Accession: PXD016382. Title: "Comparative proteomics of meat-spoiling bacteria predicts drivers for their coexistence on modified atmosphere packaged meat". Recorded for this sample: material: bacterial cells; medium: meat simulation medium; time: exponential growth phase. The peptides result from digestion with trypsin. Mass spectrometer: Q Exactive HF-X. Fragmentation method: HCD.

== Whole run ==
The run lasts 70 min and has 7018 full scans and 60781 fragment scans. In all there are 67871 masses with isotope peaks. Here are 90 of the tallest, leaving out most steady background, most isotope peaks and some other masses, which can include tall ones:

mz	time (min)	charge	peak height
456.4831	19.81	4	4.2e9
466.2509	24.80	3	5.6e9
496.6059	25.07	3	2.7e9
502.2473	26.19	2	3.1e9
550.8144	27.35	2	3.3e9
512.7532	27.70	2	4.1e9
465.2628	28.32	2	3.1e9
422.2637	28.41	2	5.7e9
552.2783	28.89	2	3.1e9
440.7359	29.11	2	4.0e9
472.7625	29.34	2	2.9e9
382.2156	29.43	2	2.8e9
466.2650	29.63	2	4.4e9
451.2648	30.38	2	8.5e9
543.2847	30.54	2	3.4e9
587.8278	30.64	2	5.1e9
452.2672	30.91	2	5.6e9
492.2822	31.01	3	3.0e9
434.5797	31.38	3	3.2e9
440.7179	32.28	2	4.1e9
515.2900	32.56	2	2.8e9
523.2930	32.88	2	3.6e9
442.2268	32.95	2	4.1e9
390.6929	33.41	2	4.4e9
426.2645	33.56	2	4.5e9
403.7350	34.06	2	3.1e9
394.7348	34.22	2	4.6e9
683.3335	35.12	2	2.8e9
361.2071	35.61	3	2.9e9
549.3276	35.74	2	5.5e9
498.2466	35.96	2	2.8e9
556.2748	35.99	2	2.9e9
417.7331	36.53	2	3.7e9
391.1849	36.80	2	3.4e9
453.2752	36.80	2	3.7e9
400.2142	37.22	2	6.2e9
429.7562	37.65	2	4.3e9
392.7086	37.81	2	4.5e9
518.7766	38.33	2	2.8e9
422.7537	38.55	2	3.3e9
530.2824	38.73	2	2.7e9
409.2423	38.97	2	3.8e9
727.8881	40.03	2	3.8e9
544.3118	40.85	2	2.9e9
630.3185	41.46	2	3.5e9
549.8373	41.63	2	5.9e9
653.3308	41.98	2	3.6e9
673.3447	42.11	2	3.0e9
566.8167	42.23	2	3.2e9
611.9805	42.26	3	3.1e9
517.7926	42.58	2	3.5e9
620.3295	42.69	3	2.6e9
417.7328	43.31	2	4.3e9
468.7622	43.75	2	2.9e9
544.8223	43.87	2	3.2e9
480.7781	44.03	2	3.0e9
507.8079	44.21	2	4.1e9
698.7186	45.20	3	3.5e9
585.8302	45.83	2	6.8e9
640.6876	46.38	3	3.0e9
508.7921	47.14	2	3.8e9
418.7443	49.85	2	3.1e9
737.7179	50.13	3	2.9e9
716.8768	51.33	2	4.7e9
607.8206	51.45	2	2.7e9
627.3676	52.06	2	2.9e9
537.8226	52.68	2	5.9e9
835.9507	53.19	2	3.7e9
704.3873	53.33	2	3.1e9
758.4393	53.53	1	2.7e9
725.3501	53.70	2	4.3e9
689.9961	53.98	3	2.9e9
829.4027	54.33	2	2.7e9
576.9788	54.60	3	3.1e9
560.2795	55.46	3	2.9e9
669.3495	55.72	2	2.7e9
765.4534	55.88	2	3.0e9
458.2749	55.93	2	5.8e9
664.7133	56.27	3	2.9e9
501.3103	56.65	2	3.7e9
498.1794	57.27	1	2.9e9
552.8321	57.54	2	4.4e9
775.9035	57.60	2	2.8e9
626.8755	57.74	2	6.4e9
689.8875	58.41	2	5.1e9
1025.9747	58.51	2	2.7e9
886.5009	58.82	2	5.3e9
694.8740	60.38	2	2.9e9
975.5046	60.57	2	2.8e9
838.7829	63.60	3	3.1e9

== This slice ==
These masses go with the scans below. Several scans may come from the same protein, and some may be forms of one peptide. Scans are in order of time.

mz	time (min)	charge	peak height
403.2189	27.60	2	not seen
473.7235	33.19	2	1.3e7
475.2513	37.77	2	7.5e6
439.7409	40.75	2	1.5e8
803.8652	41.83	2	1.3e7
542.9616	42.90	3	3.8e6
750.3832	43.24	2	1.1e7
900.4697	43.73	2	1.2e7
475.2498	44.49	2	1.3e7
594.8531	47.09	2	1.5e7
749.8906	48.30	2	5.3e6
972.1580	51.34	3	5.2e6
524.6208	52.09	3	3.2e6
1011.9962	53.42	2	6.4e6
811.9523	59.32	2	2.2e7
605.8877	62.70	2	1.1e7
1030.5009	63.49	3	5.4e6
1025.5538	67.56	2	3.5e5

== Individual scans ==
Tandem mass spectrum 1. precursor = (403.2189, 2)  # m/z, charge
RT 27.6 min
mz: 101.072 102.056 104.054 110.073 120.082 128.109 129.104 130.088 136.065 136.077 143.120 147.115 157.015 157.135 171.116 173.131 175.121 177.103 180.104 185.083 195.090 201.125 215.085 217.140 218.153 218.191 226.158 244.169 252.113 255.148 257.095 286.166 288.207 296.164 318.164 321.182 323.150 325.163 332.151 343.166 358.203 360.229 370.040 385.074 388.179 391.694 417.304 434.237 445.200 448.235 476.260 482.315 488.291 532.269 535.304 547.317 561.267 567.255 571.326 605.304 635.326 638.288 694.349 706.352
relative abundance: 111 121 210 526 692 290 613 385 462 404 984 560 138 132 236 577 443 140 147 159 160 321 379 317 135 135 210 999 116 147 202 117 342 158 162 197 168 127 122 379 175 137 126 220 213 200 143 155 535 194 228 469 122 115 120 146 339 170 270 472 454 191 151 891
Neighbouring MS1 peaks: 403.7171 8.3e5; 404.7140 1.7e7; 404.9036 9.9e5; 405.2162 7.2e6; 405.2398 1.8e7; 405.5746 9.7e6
Labelled peaks: 147.12 [y1 +K], 244.17 [y2 +P], 476.26 [y4 +TM], 605.30 [y5 +E], 706.35 [y6 +T], 201.13 [b2 +VT], 129.10 [y1-H2O], 130.09 [y1-NH3], 226.16 [y2-H2O], 173.13 [a2], 332.15 [int. TET], 102.06 [E immonium], 104.05 [M immonium]
Shortlist:
#1 VTETMPK 0.80

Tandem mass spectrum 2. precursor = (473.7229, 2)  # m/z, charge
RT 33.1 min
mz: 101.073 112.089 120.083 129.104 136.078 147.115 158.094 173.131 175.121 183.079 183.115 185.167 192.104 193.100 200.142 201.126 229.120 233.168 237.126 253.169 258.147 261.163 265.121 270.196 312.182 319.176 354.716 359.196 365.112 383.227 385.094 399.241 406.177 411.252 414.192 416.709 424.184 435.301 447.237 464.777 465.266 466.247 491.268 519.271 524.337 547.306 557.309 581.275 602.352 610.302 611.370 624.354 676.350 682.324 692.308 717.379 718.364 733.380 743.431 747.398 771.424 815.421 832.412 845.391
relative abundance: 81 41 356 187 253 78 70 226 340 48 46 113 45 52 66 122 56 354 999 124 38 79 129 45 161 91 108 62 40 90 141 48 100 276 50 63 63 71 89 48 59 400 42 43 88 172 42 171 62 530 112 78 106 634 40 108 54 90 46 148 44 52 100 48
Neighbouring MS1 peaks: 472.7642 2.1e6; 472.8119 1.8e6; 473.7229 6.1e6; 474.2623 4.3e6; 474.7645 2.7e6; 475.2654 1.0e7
Labelled peaks: 175.12 [y1 +R], 319.18 [y3 +GS], 466.25 [y4 +F], 581.28 [y5 +D], 682.32 [y6 +T], 845.39 [y7 +Y], 265.12 [b2 +TY], 158.09 [y1-NH3], 414.19 [y7-H2O++], 237.13 [a2], 112.09 [R-NH3 immonium], 120.08 [F immonium], 136.08 [Y immonium]
Shortlist:
#1 TYTDFGSR 0.99

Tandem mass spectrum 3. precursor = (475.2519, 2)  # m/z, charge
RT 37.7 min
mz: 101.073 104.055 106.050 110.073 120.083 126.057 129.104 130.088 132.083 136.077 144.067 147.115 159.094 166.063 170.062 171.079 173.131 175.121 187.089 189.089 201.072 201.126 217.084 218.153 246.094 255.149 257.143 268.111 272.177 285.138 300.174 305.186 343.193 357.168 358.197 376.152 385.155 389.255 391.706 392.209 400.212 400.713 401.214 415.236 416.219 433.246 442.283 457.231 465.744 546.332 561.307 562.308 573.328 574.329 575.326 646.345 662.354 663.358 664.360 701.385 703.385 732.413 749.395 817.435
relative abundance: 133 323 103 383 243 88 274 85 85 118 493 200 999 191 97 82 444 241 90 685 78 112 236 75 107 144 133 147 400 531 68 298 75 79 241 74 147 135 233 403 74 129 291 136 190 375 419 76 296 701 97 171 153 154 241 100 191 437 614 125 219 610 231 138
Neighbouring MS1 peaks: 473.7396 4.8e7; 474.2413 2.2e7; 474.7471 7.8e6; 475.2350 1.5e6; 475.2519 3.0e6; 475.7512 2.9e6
Labelled peaks: 147.12 [y1 +K], 218.15 [y2 +A], 305.19 [y3 +S], 433.25 [y4 +Q], 546.33 [y5 +I], 732.41 [y6 +W], 217.08 [b2 +DT], 129.10 [y1-H2O], 130.09 [y1-NH3], 201.13 [y2-NH3], 415.24 [y4-H2O], 416.22 [y4-NH3], 358.20 [y6-NH3++], 385.16 [b3-H2O], 189.09 [a2], 465.74 [prec-H2O++], 101.07 [Q immonium], 159.09 [W immonium]
Shortlist:
#1 DTWIQSAK at M+1 0.99

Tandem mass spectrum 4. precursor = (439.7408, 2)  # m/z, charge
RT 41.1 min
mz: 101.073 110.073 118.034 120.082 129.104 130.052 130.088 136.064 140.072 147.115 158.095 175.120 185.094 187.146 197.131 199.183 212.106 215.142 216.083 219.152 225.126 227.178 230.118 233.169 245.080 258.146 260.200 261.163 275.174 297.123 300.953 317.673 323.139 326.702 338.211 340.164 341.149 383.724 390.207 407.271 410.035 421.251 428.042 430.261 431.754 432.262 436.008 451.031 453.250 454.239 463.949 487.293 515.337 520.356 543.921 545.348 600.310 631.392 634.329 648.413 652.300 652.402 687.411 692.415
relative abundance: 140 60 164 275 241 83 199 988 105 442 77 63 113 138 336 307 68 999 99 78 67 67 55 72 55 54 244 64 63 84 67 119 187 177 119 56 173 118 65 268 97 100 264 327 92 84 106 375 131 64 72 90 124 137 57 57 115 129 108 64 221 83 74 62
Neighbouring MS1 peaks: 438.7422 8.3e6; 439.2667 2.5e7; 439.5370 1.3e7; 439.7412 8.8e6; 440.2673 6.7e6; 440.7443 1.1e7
Labelled peaks: 147.12 [y1 +K], 275.17 [y2 +Q], 652.30 [y5 +FDD], 227.18 [b2 +LI], 129.10 [y1-H2O], 130.09 [y1-NH3], 258.15 [y2-NH3], 199.18 [a2], 120.08 [F immonium]
Shortlist:
#1 LIFDDQK 0.75

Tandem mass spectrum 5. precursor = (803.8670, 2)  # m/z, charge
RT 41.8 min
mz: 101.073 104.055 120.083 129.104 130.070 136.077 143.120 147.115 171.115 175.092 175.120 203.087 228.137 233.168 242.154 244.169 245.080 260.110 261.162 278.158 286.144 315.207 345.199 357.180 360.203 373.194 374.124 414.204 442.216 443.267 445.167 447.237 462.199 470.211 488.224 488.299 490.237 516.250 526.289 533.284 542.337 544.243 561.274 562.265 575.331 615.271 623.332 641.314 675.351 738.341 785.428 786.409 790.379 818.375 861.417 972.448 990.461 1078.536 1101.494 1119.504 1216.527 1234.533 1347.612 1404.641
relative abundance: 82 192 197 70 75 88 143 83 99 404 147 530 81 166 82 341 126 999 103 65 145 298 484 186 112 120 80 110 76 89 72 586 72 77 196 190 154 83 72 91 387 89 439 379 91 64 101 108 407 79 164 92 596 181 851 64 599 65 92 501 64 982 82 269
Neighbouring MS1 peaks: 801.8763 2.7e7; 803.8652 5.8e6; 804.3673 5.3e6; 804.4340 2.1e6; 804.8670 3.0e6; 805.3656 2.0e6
Labelled peaks: 175.12 [y1 +R], 360.20 [y3 +GQ], 447.24 [y4 +S], 562.27 [y5 +D], 675.35 [y6 +L], 790.38 [y7 +D], 861.42 [y8 +A], 990.46 [y9 +E], 1119.50 [y10 +E], 1234.53 [y11 +D], 1347.61 [y12 +L], 1404.64 [y13 +G], 738.34 [y14++ +A], 203.09 [b2 +MA], 260.11 [b3 +G], 373.19 [b4 +L], 488.22 [b5 +D], 972.45 [y9-H2O], 1101.49 [y10-H2O], 1216.53 [y11-H2O], 470.21 [b5-H2O], 175.09 [a2], 345.20 [a4], 143.12 [int. GL-CO], 171.12 [int. GL], 242.15 [int. AGL], 245.08 [int. DE], 286.14 [int. GLD], 357.18 [int. AGLD], 374.12 [int. DEE], 101.07 [Q immonium], 104.06 [M immonium]
Shortlist:
#1 MAGLDEEADLDSGQR 0.99

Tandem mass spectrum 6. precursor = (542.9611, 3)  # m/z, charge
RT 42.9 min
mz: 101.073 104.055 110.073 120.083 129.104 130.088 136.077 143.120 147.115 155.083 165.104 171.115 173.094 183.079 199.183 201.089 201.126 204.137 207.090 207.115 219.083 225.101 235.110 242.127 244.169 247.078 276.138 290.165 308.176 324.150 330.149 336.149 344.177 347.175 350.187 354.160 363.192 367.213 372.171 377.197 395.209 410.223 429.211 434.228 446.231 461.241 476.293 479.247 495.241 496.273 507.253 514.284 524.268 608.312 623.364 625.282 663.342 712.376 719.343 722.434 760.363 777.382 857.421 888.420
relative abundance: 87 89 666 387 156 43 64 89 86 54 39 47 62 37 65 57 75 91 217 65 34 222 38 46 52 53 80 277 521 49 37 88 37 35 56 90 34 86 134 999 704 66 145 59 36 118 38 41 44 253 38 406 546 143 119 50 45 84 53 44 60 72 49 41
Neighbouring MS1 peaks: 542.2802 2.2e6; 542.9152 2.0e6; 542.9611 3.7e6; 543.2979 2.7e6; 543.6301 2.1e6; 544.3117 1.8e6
Labelled peaks: 147.12 [y1 +K], 363.19 [y3 +TD], 434.23 [y4 +A], 663.34 [y6 +TQ], 777.38 [y7 +N], 476.29 [b4], 623.36 [b5 +F], 722.43 [b6 +V], 129.10 [y1-H2O], 130.09 [y1-NH3], 173.09 [y3-H2O++], 760.36 [y7-NH3], 888.42 [y8-NH3], 101.07 [Q immonium], 120.08 [F immonium]
Shortlist:
#1 KISFFVQNTQATDK 0.90

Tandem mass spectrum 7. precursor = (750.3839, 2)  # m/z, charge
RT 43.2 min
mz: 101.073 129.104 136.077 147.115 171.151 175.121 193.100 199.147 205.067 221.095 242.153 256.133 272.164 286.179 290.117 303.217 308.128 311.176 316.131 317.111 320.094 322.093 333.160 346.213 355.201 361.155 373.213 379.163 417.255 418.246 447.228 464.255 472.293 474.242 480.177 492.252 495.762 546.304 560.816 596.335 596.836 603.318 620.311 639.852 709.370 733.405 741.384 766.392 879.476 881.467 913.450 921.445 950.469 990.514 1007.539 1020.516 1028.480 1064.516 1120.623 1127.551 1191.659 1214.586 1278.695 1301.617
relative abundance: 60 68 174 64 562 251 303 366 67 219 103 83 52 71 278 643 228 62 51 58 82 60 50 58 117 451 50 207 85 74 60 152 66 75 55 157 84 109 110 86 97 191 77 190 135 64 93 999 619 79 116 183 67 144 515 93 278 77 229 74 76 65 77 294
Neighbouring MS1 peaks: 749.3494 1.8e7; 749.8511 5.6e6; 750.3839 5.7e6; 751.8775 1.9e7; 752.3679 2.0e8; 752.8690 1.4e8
Labelled peaks: 147.12 [y1 +K], 346.21 [y3 +AQ], 417.26 [y4 +A], 603.32 [y6 +GE], 913.45 [y8 +FY], 1028.48 [y9 +D], 1127.55 [y10 +V], 1214.59 [y11 +S], 1301.62 [y12 +S], 199.15 [b2 +VV], 286.18 [b3 +S], 373.21 [b4 +S], 129.10 [y1-H2O], 355.20 [b4-H2O], 171.15 [a2], 101.07 [Q immonium], 136.08 [Y immonium]
Shortlist:
#1 VVSSVDFYGEAAQK 0.99

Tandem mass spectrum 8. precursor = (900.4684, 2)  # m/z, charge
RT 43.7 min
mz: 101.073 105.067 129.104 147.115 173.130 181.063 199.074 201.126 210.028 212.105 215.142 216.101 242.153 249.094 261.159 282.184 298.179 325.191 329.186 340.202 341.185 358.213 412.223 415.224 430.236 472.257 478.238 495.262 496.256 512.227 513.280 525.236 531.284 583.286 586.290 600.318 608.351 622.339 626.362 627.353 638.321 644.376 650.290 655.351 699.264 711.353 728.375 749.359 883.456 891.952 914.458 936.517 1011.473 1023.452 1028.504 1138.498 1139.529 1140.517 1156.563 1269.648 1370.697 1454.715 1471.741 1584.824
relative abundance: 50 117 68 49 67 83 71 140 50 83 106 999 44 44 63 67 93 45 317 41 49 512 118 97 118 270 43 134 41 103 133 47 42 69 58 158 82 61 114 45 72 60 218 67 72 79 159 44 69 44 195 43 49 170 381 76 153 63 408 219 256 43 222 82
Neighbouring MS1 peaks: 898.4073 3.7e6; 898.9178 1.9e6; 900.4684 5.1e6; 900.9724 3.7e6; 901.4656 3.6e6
Labelled peaks: 147.12 [y1 +K], 261.16 [y2 +N], 358.21 [y3 +P], 472.26 [y4 +N], 600.32 [y5 +Q], 728.38 [y6 +Q], 914.46 [y7 +W], 1028.50 [y8 +N], 1156.56 [y9 +Q], 1269.65 [y10 +L], 1370.70 [y11 +T], 1471.74 [y12 +T], 1584.82 [y13 +L], 216.10 [b2 +SQ], 329.19 [b3 +L], 430.24 [b4 +T], 531.28 [b5 +T], 129.10 [y1-H2O], 340.20 [y3-H2O], 341.19 [y3-NH3], 583.29 [y5-NH3], 711.35 [y6-NH3], 1011.47 [y8-NH3], 1139.53 [y9-NH3], 1454.72 [y12-NH3], 199.07 [b2-NH3], 412.22 [b4-H2O], 626.36 [b6-H2O], 891.95 [prec-NH3++], 212.11 [int. NP], 215.14 [int. LT], 242.15 [int. QL], 101.07 [Q immonium]
Shortlist:
#1 SQLTTLQNWQQNPNK 0.99

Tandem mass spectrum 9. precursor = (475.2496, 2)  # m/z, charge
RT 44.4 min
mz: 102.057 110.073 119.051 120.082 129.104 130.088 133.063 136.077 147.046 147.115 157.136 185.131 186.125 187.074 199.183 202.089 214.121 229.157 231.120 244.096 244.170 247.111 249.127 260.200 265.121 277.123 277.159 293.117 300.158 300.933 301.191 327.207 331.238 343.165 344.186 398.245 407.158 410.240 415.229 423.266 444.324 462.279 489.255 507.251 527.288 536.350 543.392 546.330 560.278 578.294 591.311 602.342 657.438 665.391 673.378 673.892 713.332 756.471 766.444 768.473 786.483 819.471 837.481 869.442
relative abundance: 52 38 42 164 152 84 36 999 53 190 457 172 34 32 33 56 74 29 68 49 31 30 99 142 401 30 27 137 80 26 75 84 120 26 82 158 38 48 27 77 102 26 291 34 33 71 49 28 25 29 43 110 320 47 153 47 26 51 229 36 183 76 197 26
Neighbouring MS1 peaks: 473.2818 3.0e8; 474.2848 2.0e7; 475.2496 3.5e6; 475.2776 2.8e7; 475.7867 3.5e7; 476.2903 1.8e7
Labelled peaks: 147.12 [y1 +K], 244.17 [y2 +P], 301.19 [y3 +G], 489.26 [y5 +GM], 602.34 [y6 +I], 673.38 [y7 +A], 277.12 [b2 +EF], 129.10 [y1-H2O], 130.09 [y1-NH3], 102.06 [a1], 249.13 [a2], 120.08 [F immonium]
Shortlist:
#1 EFAIGMGPK 0.99
Probable co-eluting peptide: IATELYLK [z=2] - 185.13 [b2], 260.20 [y2], 423.27 [y3], 536.35 [y4], 665.39 [y5], 766.44 [y6], 837.48 [y7]

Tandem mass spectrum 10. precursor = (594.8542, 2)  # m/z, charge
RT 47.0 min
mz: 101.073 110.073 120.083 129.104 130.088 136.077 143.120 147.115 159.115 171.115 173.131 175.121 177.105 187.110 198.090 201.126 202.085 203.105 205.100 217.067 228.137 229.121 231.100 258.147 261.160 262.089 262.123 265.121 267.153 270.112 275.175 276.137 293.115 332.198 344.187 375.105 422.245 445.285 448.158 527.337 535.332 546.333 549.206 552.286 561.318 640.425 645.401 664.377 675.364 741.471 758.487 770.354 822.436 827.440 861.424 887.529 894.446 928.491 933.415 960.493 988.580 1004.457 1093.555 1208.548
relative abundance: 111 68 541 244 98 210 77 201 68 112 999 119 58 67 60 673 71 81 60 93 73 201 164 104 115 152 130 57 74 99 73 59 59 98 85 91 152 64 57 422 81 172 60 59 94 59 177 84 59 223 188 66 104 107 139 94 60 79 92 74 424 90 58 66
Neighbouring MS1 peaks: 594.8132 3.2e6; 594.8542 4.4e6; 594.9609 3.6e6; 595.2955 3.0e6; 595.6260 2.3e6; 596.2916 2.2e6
Labelled peaks: 147.12 [y1 +K], 261.16 [y2 +N], 332.20 [y3 +A], 445.29 [y4 +L], 546.33 [y5 +T], 645.40 [y6 +V], 758.49 [y7 +L], 887.53 [y8 +E], 988.58 [y9 +T], 201.13 [b2 +TV], 129.10 [y1-H2O], 130.09 [y1-NH3], 173.13 [a2], 344.19 [int. TEL]
Shortlist:
#1 TVTELVTLANK 0.99

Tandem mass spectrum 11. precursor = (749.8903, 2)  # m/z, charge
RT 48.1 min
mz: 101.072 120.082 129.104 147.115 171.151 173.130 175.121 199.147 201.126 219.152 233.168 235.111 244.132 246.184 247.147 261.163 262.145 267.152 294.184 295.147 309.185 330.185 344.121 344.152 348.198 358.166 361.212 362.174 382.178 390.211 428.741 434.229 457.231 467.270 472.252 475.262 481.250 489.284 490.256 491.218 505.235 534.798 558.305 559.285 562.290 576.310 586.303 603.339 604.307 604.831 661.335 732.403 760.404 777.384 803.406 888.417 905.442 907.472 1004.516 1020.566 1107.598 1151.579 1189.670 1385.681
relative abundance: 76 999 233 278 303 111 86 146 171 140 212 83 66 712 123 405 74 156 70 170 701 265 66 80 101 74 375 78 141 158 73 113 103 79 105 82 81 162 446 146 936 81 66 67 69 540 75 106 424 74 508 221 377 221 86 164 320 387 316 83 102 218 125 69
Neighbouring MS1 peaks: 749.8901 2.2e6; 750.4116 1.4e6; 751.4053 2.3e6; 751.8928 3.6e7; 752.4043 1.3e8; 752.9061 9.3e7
Relative to scan 6, the neutral mass is about 128.10 Da lighter. Shared peaks include that scan's y1, y4 and y7. Shifted by that mass: that scan's b4 to 348.20 (b3 here).
Labelled peaks: 147.12 [y1 +K], 262.15 [y2 +D], 434.23 [y4 +AT], 562.29 [y5 +Q], 777.38 [y7 +NT], 905.44 [y8 +Q], 1004.52 [y9 +V], 1151.58 [y10 +F], 1385.68 [y12 +SF], 201.13 [b2 +IS], 348.20 [b3 +F], 129.10 [y1-H2O], 244.13 [y2-H2O], 888.42 [y8-NH3], 330.19 [b3-H2O], 173.13 [a2], 382.18 [int. SFF], 481.25 [int. SFFV], 101.07 [Q immonium], 120.08 [F immonium]
Shortlist:
#1 ISFFVQNTQATDK 0.99
Probable co-eluting peptide: VVNKIEAAGGQASLFVGDVQSR [z=3] - 175.12 [y1], 199.15 [b2], 390.21 [y3], 489.28 [y4], 661.34 [y6], 760.40 [y7], 907.47 [y8], 1020.57 [y9], 1107.60 [y10]

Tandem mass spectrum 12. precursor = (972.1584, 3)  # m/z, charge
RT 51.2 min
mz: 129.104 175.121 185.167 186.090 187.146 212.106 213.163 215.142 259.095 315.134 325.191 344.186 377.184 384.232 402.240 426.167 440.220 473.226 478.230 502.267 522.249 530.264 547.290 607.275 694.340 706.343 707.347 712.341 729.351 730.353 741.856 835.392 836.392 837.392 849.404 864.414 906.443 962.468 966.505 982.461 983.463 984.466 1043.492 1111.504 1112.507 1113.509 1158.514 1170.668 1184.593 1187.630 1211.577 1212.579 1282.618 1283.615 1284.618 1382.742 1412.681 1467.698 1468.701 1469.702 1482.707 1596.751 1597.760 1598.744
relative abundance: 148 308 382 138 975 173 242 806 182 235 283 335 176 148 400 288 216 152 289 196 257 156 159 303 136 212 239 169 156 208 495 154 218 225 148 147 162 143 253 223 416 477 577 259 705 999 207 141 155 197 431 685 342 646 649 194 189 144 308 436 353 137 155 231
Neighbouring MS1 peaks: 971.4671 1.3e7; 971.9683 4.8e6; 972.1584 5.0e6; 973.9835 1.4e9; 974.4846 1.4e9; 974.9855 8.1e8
Labelled peaks: 402.24 [y4], 1043.49 [y9], 522.25 [y9++], 1158.51 [y10 +D], 1482.71 [y13 +PNI], 741.86 [y13++], 1596.75 [y14 +N], 849.40 [y15++ +T], 1184.59 [y22++], 213.16 [b2 +VL], 384.23 [b4 +GN], 547.29 [b5 +Y], 129.10 [y1-H2O], 530.26 [b5-NH3], 185.17 [a2], 1597.76 [y14 M+1]
Shortlist:
#1 VLGNYGSVQSVITNPNIDPHDYEPSAK 0.90

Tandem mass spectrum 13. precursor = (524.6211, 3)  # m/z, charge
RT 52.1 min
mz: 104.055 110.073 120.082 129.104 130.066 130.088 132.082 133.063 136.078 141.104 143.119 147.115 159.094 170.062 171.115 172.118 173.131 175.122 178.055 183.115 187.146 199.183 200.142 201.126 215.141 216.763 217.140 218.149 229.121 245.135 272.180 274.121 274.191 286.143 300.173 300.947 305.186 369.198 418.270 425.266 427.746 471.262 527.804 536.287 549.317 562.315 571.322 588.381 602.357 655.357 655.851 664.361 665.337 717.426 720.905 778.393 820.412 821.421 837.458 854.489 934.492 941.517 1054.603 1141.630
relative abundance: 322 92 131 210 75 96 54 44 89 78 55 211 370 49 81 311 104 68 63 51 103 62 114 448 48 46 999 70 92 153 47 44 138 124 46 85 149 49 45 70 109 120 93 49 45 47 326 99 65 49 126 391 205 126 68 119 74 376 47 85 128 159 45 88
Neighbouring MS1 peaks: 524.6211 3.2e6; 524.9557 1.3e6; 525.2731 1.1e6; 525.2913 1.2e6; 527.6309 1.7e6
Labelled peaks: 147.12 [y1 +K], 218.15 [y2 +A], 305.19 [y3 +S], 418.27 [y4 +I], 588.38 [y6 +GL], 717.43 [y7 +E], 854.49 [y8 +H], 427.75 [y8++], 941.52 [y9 +S], 471.26 [y9++], 1054.60 [y10 +L], 527.80 [y10++], 1141.63 [y11 +S], 571.32 [y11++], 664.36 [y12++ +W], 720.91 [y13++ +L], 245.14 [b2 +ML], 129.10 [y1-H2O], 130.09 [y1-NH3], 200.14 [y2-H2O], 201.13 [y2-NH3], 837.46 [y8-NH3], 562.32 [y11-H2O++], 655.36 [y12-H2O++], 655.85 [y12-NH3++], 217.14 [a2], 143.12 [int. GL-CO], 171.12 [int. GL], 272.18 [int. LW-CO], 274.12 [int. WS], 300.17 [int. LW], 104.06 [M immonium], 110.07 [H immonium], 159.09 [W immonium]
Shortlist:
#1 MLWSLSHEGLISAK 0.99
Probable co-eluting peptide: DLGVEFDVR [z=2] - 175.12 [y1], 229.12 [b2], 274.19 [y2], 286.14 [b3], 536.29 [y4], 665.34 [y5], 821.42 [y7]

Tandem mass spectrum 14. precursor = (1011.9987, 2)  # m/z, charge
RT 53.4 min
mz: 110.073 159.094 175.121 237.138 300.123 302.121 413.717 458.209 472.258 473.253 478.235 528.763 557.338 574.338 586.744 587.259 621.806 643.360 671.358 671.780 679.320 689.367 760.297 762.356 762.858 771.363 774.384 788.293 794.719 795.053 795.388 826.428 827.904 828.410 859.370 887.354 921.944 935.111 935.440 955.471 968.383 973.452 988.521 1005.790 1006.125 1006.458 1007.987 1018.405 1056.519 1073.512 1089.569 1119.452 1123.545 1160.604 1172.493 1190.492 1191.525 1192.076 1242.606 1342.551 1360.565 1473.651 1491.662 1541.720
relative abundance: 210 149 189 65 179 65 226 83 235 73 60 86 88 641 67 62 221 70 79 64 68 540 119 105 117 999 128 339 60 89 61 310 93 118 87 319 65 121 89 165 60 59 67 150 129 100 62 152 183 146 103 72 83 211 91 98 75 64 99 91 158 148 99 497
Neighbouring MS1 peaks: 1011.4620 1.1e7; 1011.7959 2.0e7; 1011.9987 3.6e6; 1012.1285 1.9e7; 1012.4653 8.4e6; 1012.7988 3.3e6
Labelled peaks: 472.26 [y4], 774.38 [y7 +SNT], 988.52 [y9 +TI], 1089.57 [y10 +T], 1160.60 [y11 +A], 302.12 [b3-H2O], 159.09 [W immonium]
Shortlist:
#1 MSTWEQVATTISNTPNNK at M+1 0.90

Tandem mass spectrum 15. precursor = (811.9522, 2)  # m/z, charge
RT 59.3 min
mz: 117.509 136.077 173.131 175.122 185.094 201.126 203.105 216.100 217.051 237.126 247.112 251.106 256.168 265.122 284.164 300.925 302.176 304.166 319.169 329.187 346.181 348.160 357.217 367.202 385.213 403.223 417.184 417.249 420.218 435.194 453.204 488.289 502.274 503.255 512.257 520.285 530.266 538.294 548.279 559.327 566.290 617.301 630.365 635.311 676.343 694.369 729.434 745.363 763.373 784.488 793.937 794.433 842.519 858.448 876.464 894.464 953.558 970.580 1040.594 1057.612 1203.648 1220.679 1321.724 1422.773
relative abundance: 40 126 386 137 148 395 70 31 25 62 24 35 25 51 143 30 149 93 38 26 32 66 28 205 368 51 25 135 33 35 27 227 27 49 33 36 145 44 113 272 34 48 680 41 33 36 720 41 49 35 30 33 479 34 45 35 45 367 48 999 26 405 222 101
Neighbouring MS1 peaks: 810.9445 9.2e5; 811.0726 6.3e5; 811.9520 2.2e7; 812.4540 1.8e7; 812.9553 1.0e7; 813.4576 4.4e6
Labelled peaks: 175.12 [y1 +R], 304.17 [y2 +E], 417.25 [y3 +I], 488.29 [y4 +A], 559.33 [y5 +A], 630.37 [y6 +A], 729.43 [y7 +V], 842.52 [y8 +L], 970.58 [y9 +Q], 1057.61 [y10 +S], 1220.68 [y11 +Y], 1321.72 [y12 +T], 1422.77 [y13 +T], 201.13 [b2 +SL], 302.18 [b3 +T], 403.22 [b4 +T], 566.29 [b5 +Y], 894.46 [b8 +SQL], 953.56 [y9-NH3], 1040.59 [y10-NH3], 1203.65 [y11-NH3], 284.16 [b3-H2O], 385.21 [b4-H2O], 548.28 [b5-H2O], 635.31 [b6-H2O], 763.37 [b7-H2O], 876.46 [b8-H2O], 173.13 [a2], 538.29 [a5], 185.09 [int. TT-H2O], 203.11 [int. TT], 216.10 [int. SQ], 237.13 [int. TY-CO], 247.11 [int. TY-H2O], 251.11 [int. YS], 256.17 [int. AAI], 265.12 [int. TY], 329.19 [int. SQL], 453.20 [int. TTYS], 136.08 [Y immonium]
Shortlist:
#1 SLTTYSQLVAAAIER 0.99

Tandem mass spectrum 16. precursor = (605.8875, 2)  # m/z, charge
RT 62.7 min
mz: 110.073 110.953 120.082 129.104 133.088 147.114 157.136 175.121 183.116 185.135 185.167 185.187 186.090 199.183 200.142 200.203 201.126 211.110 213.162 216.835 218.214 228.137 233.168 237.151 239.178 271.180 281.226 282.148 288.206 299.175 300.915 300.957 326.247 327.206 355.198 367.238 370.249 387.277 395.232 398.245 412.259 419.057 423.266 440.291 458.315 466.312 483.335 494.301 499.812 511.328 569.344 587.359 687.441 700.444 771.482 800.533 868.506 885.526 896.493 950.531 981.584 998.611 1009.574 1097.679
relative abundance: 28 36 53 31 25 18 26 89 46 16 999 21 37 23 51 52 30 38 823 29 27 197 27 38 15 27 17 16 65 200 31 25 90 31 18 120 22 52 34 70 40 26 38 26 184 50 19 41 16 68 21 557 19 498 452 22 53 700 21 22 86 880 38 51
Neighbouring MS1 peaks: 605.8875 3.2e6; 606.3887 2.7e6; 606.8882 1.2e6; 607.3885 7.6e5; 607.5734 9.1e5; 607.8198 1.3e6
Labelled peaks: 175.12 [y1 +R], 288.21 [y2 +L], 387.28 [y3 +V], 458.32 [y4 +A], 587.36 [y5 +E], 700.44 [y6 +I], 771.48 [y7 +A], 885.53 [y8 +N], 998.61 [y9 +L], 499.81 [y9++], 1097.68 [y10 +V], 213.16 [b2 +LV], 326.25 [b3 +L], 440.29 [b4 +N], 511.33 [b5 +A], 271.18 [y2-NH3], 370.25 [y3-NH3], 569.34 [y5-H2O], 868.51 [y8-NH3], 981.58 [y9-NH3], 423.27 [b4-NH3], 494.30 [b5-NH3], 185.17 [a2], 483.34 [a5], 186.09 [int. NA], 200.14 [int. LN-CO], 228.14 [int. LN], 299.18 [int. LNA], 327.21 [int. VLN], 398.25 [int. VLNA], 412.26 [int. LNAI]
Shortlist:
#1 LVLNAIEAVLR 0.99

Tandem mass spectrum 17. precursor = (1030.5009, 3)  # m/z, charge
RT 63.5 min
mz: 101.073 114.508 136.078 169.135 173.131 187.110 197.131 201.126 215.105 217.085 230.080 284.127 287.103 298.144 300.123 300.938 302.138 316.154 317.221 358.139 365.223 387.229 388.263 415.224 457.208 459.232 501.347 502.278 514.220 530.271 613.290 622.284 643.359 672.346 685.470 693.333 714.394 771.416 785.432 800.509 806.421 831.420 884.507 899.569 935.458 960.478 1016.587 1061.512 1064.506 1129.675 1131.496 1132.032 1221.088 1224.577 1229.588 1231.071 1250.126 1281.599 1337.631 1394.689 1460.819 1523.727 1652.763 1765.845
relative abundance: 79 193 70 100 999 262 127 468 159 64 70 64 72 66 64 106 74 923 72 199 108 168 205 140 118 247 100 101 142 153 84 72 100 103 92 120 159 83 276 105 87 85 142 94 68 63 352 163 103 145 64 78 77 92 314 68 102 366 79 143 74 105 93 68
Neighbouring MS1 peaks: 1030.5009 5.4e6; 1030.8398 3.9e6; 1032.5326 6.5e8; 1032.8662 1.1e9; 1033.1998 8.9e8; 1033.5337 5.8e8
Labelled peaks: 365.22 [y3 +FAK], 502.28 [y4 +H], 831.42 [y7 +NNT], 960.48 [y8 +E], 1061.51 [y9 +T], 1224.58 [y10 +Y], 1281.60 [y11 +G], 1394.69 [y12 +L], 1523.73 [y13 +E], 1652.76 [y14 +E], 1765.85 [y15 +L], 1229.59 [y21++], 1337.63 [y23++ +SE], 201.13 [b2 +TV], 316.15 [b3 +D], 415.22 [b4 +V], 1221.09 [y21-NH3++], 298.14 [b3-H2O], 613.29 [b6-H2O], 173.13 [a2], 387.23 [a4], 169.14 [int. PV-CO], 187.11 [int. VS], 197.13 [int. PV], 215.11 [int. VD], 217.09 [int. SE], 284.13 [int. DVS-H2O], 302.14 [int. DVS], 358.14 [int. ENN], 459.23 [int. PVFD], 693.33 [int. PVFDYA], 136.08 [Y immonium]
Shortlist:
#1 TVDVSEPVFDYALEELGYTENNTHFAK at M+1 0.99

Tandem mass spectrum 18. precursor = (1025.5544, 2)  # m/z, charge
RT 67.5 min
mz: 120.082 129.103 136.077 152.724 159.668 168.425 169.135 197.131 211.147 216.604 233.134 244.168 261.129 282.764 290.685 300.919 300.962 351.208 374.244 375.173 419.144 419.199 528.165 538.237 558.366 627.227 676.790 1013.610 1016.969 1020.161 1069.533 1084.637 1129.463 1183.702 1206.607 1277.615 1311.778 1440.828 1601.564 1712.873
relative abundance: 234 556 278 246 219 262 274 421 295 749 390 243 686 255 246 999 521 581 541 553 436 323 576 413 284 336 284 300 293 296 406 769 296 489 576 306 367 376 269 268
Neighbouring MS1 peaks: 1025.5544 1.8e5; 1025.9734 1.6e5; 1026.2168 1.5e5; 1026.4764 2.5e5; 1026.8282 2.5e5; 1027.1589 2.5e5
Labelled peaks: 374.24 [y4], 558.37 [y6 +AI], 1013.61 [y10], 1084.64 [y11 +A], 1183.70 [y12 +V], 1311.78 [y13 +Q], 1440.83 [y14 +E], 261.13 [b2 +M[+15.9949]L], 375.17 [b3 +N], 538.24 [b4 +Y], 129.10 [y1-H2O], 197.13 [b2-CH4SO], 233.13 [a2], 136.08 [Y immonium]
Shortlist:
#1 M[+15.9949]LNYAEQVANDLLAIGAVK at M+1 0.99

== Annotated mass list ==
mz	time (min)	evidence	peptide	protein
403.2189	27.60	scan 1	VTETMPK (uncertain)	Metal ABC transporter solute-binding protein (A0AB35G1I9), if the peptide is right
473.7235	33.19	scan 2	TYTDFGSR	rseP
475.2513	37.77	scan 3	DTWIQSAK at M+1	rseP
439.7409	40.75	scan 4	LIFDDQK (uncertain)	rseP, if the peptide is right
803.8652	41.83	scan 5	MAGLDEEADLDSGQR	rseP
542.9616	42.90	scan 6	KISFFVQNTQATDK	Metal ABC transporter solute-binding protein (A0AB35G1I9)
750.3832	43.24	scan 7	VVSSVDFYGEAAQK	Metal ABC transporter solute-binding protein (A0AB35G1I9)
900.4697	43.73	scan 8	SQLTTLQNWQQNPNK	pyrE
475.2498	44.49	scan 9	EFAIGMGPK	rseP
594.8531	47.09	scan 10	TVTELVTLANK	Metal ABC transporter solute-binding protein (A0AB35G1I9)
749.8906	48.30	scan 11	ISFFVQNTQATDK	Metal ABC transporter solute-binding protein (A0AB35G1I9)
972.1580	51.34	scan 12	VLGNYGSVQSVITNPNIDPHDYEPSAK	Metal ABC transporter solute-binding protein (A0AB35G1I9)
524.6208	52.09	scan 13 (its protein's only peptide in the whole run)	MLWSLSHEGLISAK	Amino acid permease (A0AB35FYD8) (rests on one peptide)
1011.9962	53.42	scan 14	MSTWEQVATTISNTPNNK at M+1	rseP
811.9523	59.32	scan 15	SLTTYSQLVAAAIER	pyrE
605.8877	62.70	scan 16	LVLNAIEAVLR	rseP
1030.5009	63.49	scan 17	TVDVSEPVFDYALEELGYTENNTHFAK at M+1	Metal ABC transporter solute-binding protein (A0AB35G1I9)
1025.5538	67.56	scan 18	M[+15.9949]LNYAEQVANDLLAIGAVK at M+1	pyrE

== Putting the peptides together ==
- Scans 2, 3, 5, 9, 14 and 16: 6 peptides of Zinc metalloprotease (rseP, A0AB35G0J0). These scans cover residues 37-45, 69-83, 158-165, 233-250, 287-294 and 374-384 of its 417 residues. Scan 4 may belong here too.
- Scans 6, 7, 10, 11, 12 and 17: 6 peptides of Metal ABC transporter solute-binding protein (KII88_08305, A0AB35G1I9). These scans cover residues 41-81, 190-216 and 240-264 of its 301 residues. Scan 1 may belong here too.
- Scans 8, 15 and 18: 3 peptides of Orotate phosphoribosyltransferase (pyrE, A0ABS7V3U6). These scans cover residues 1-19, 173-187 and 193-207 of its 210 residues.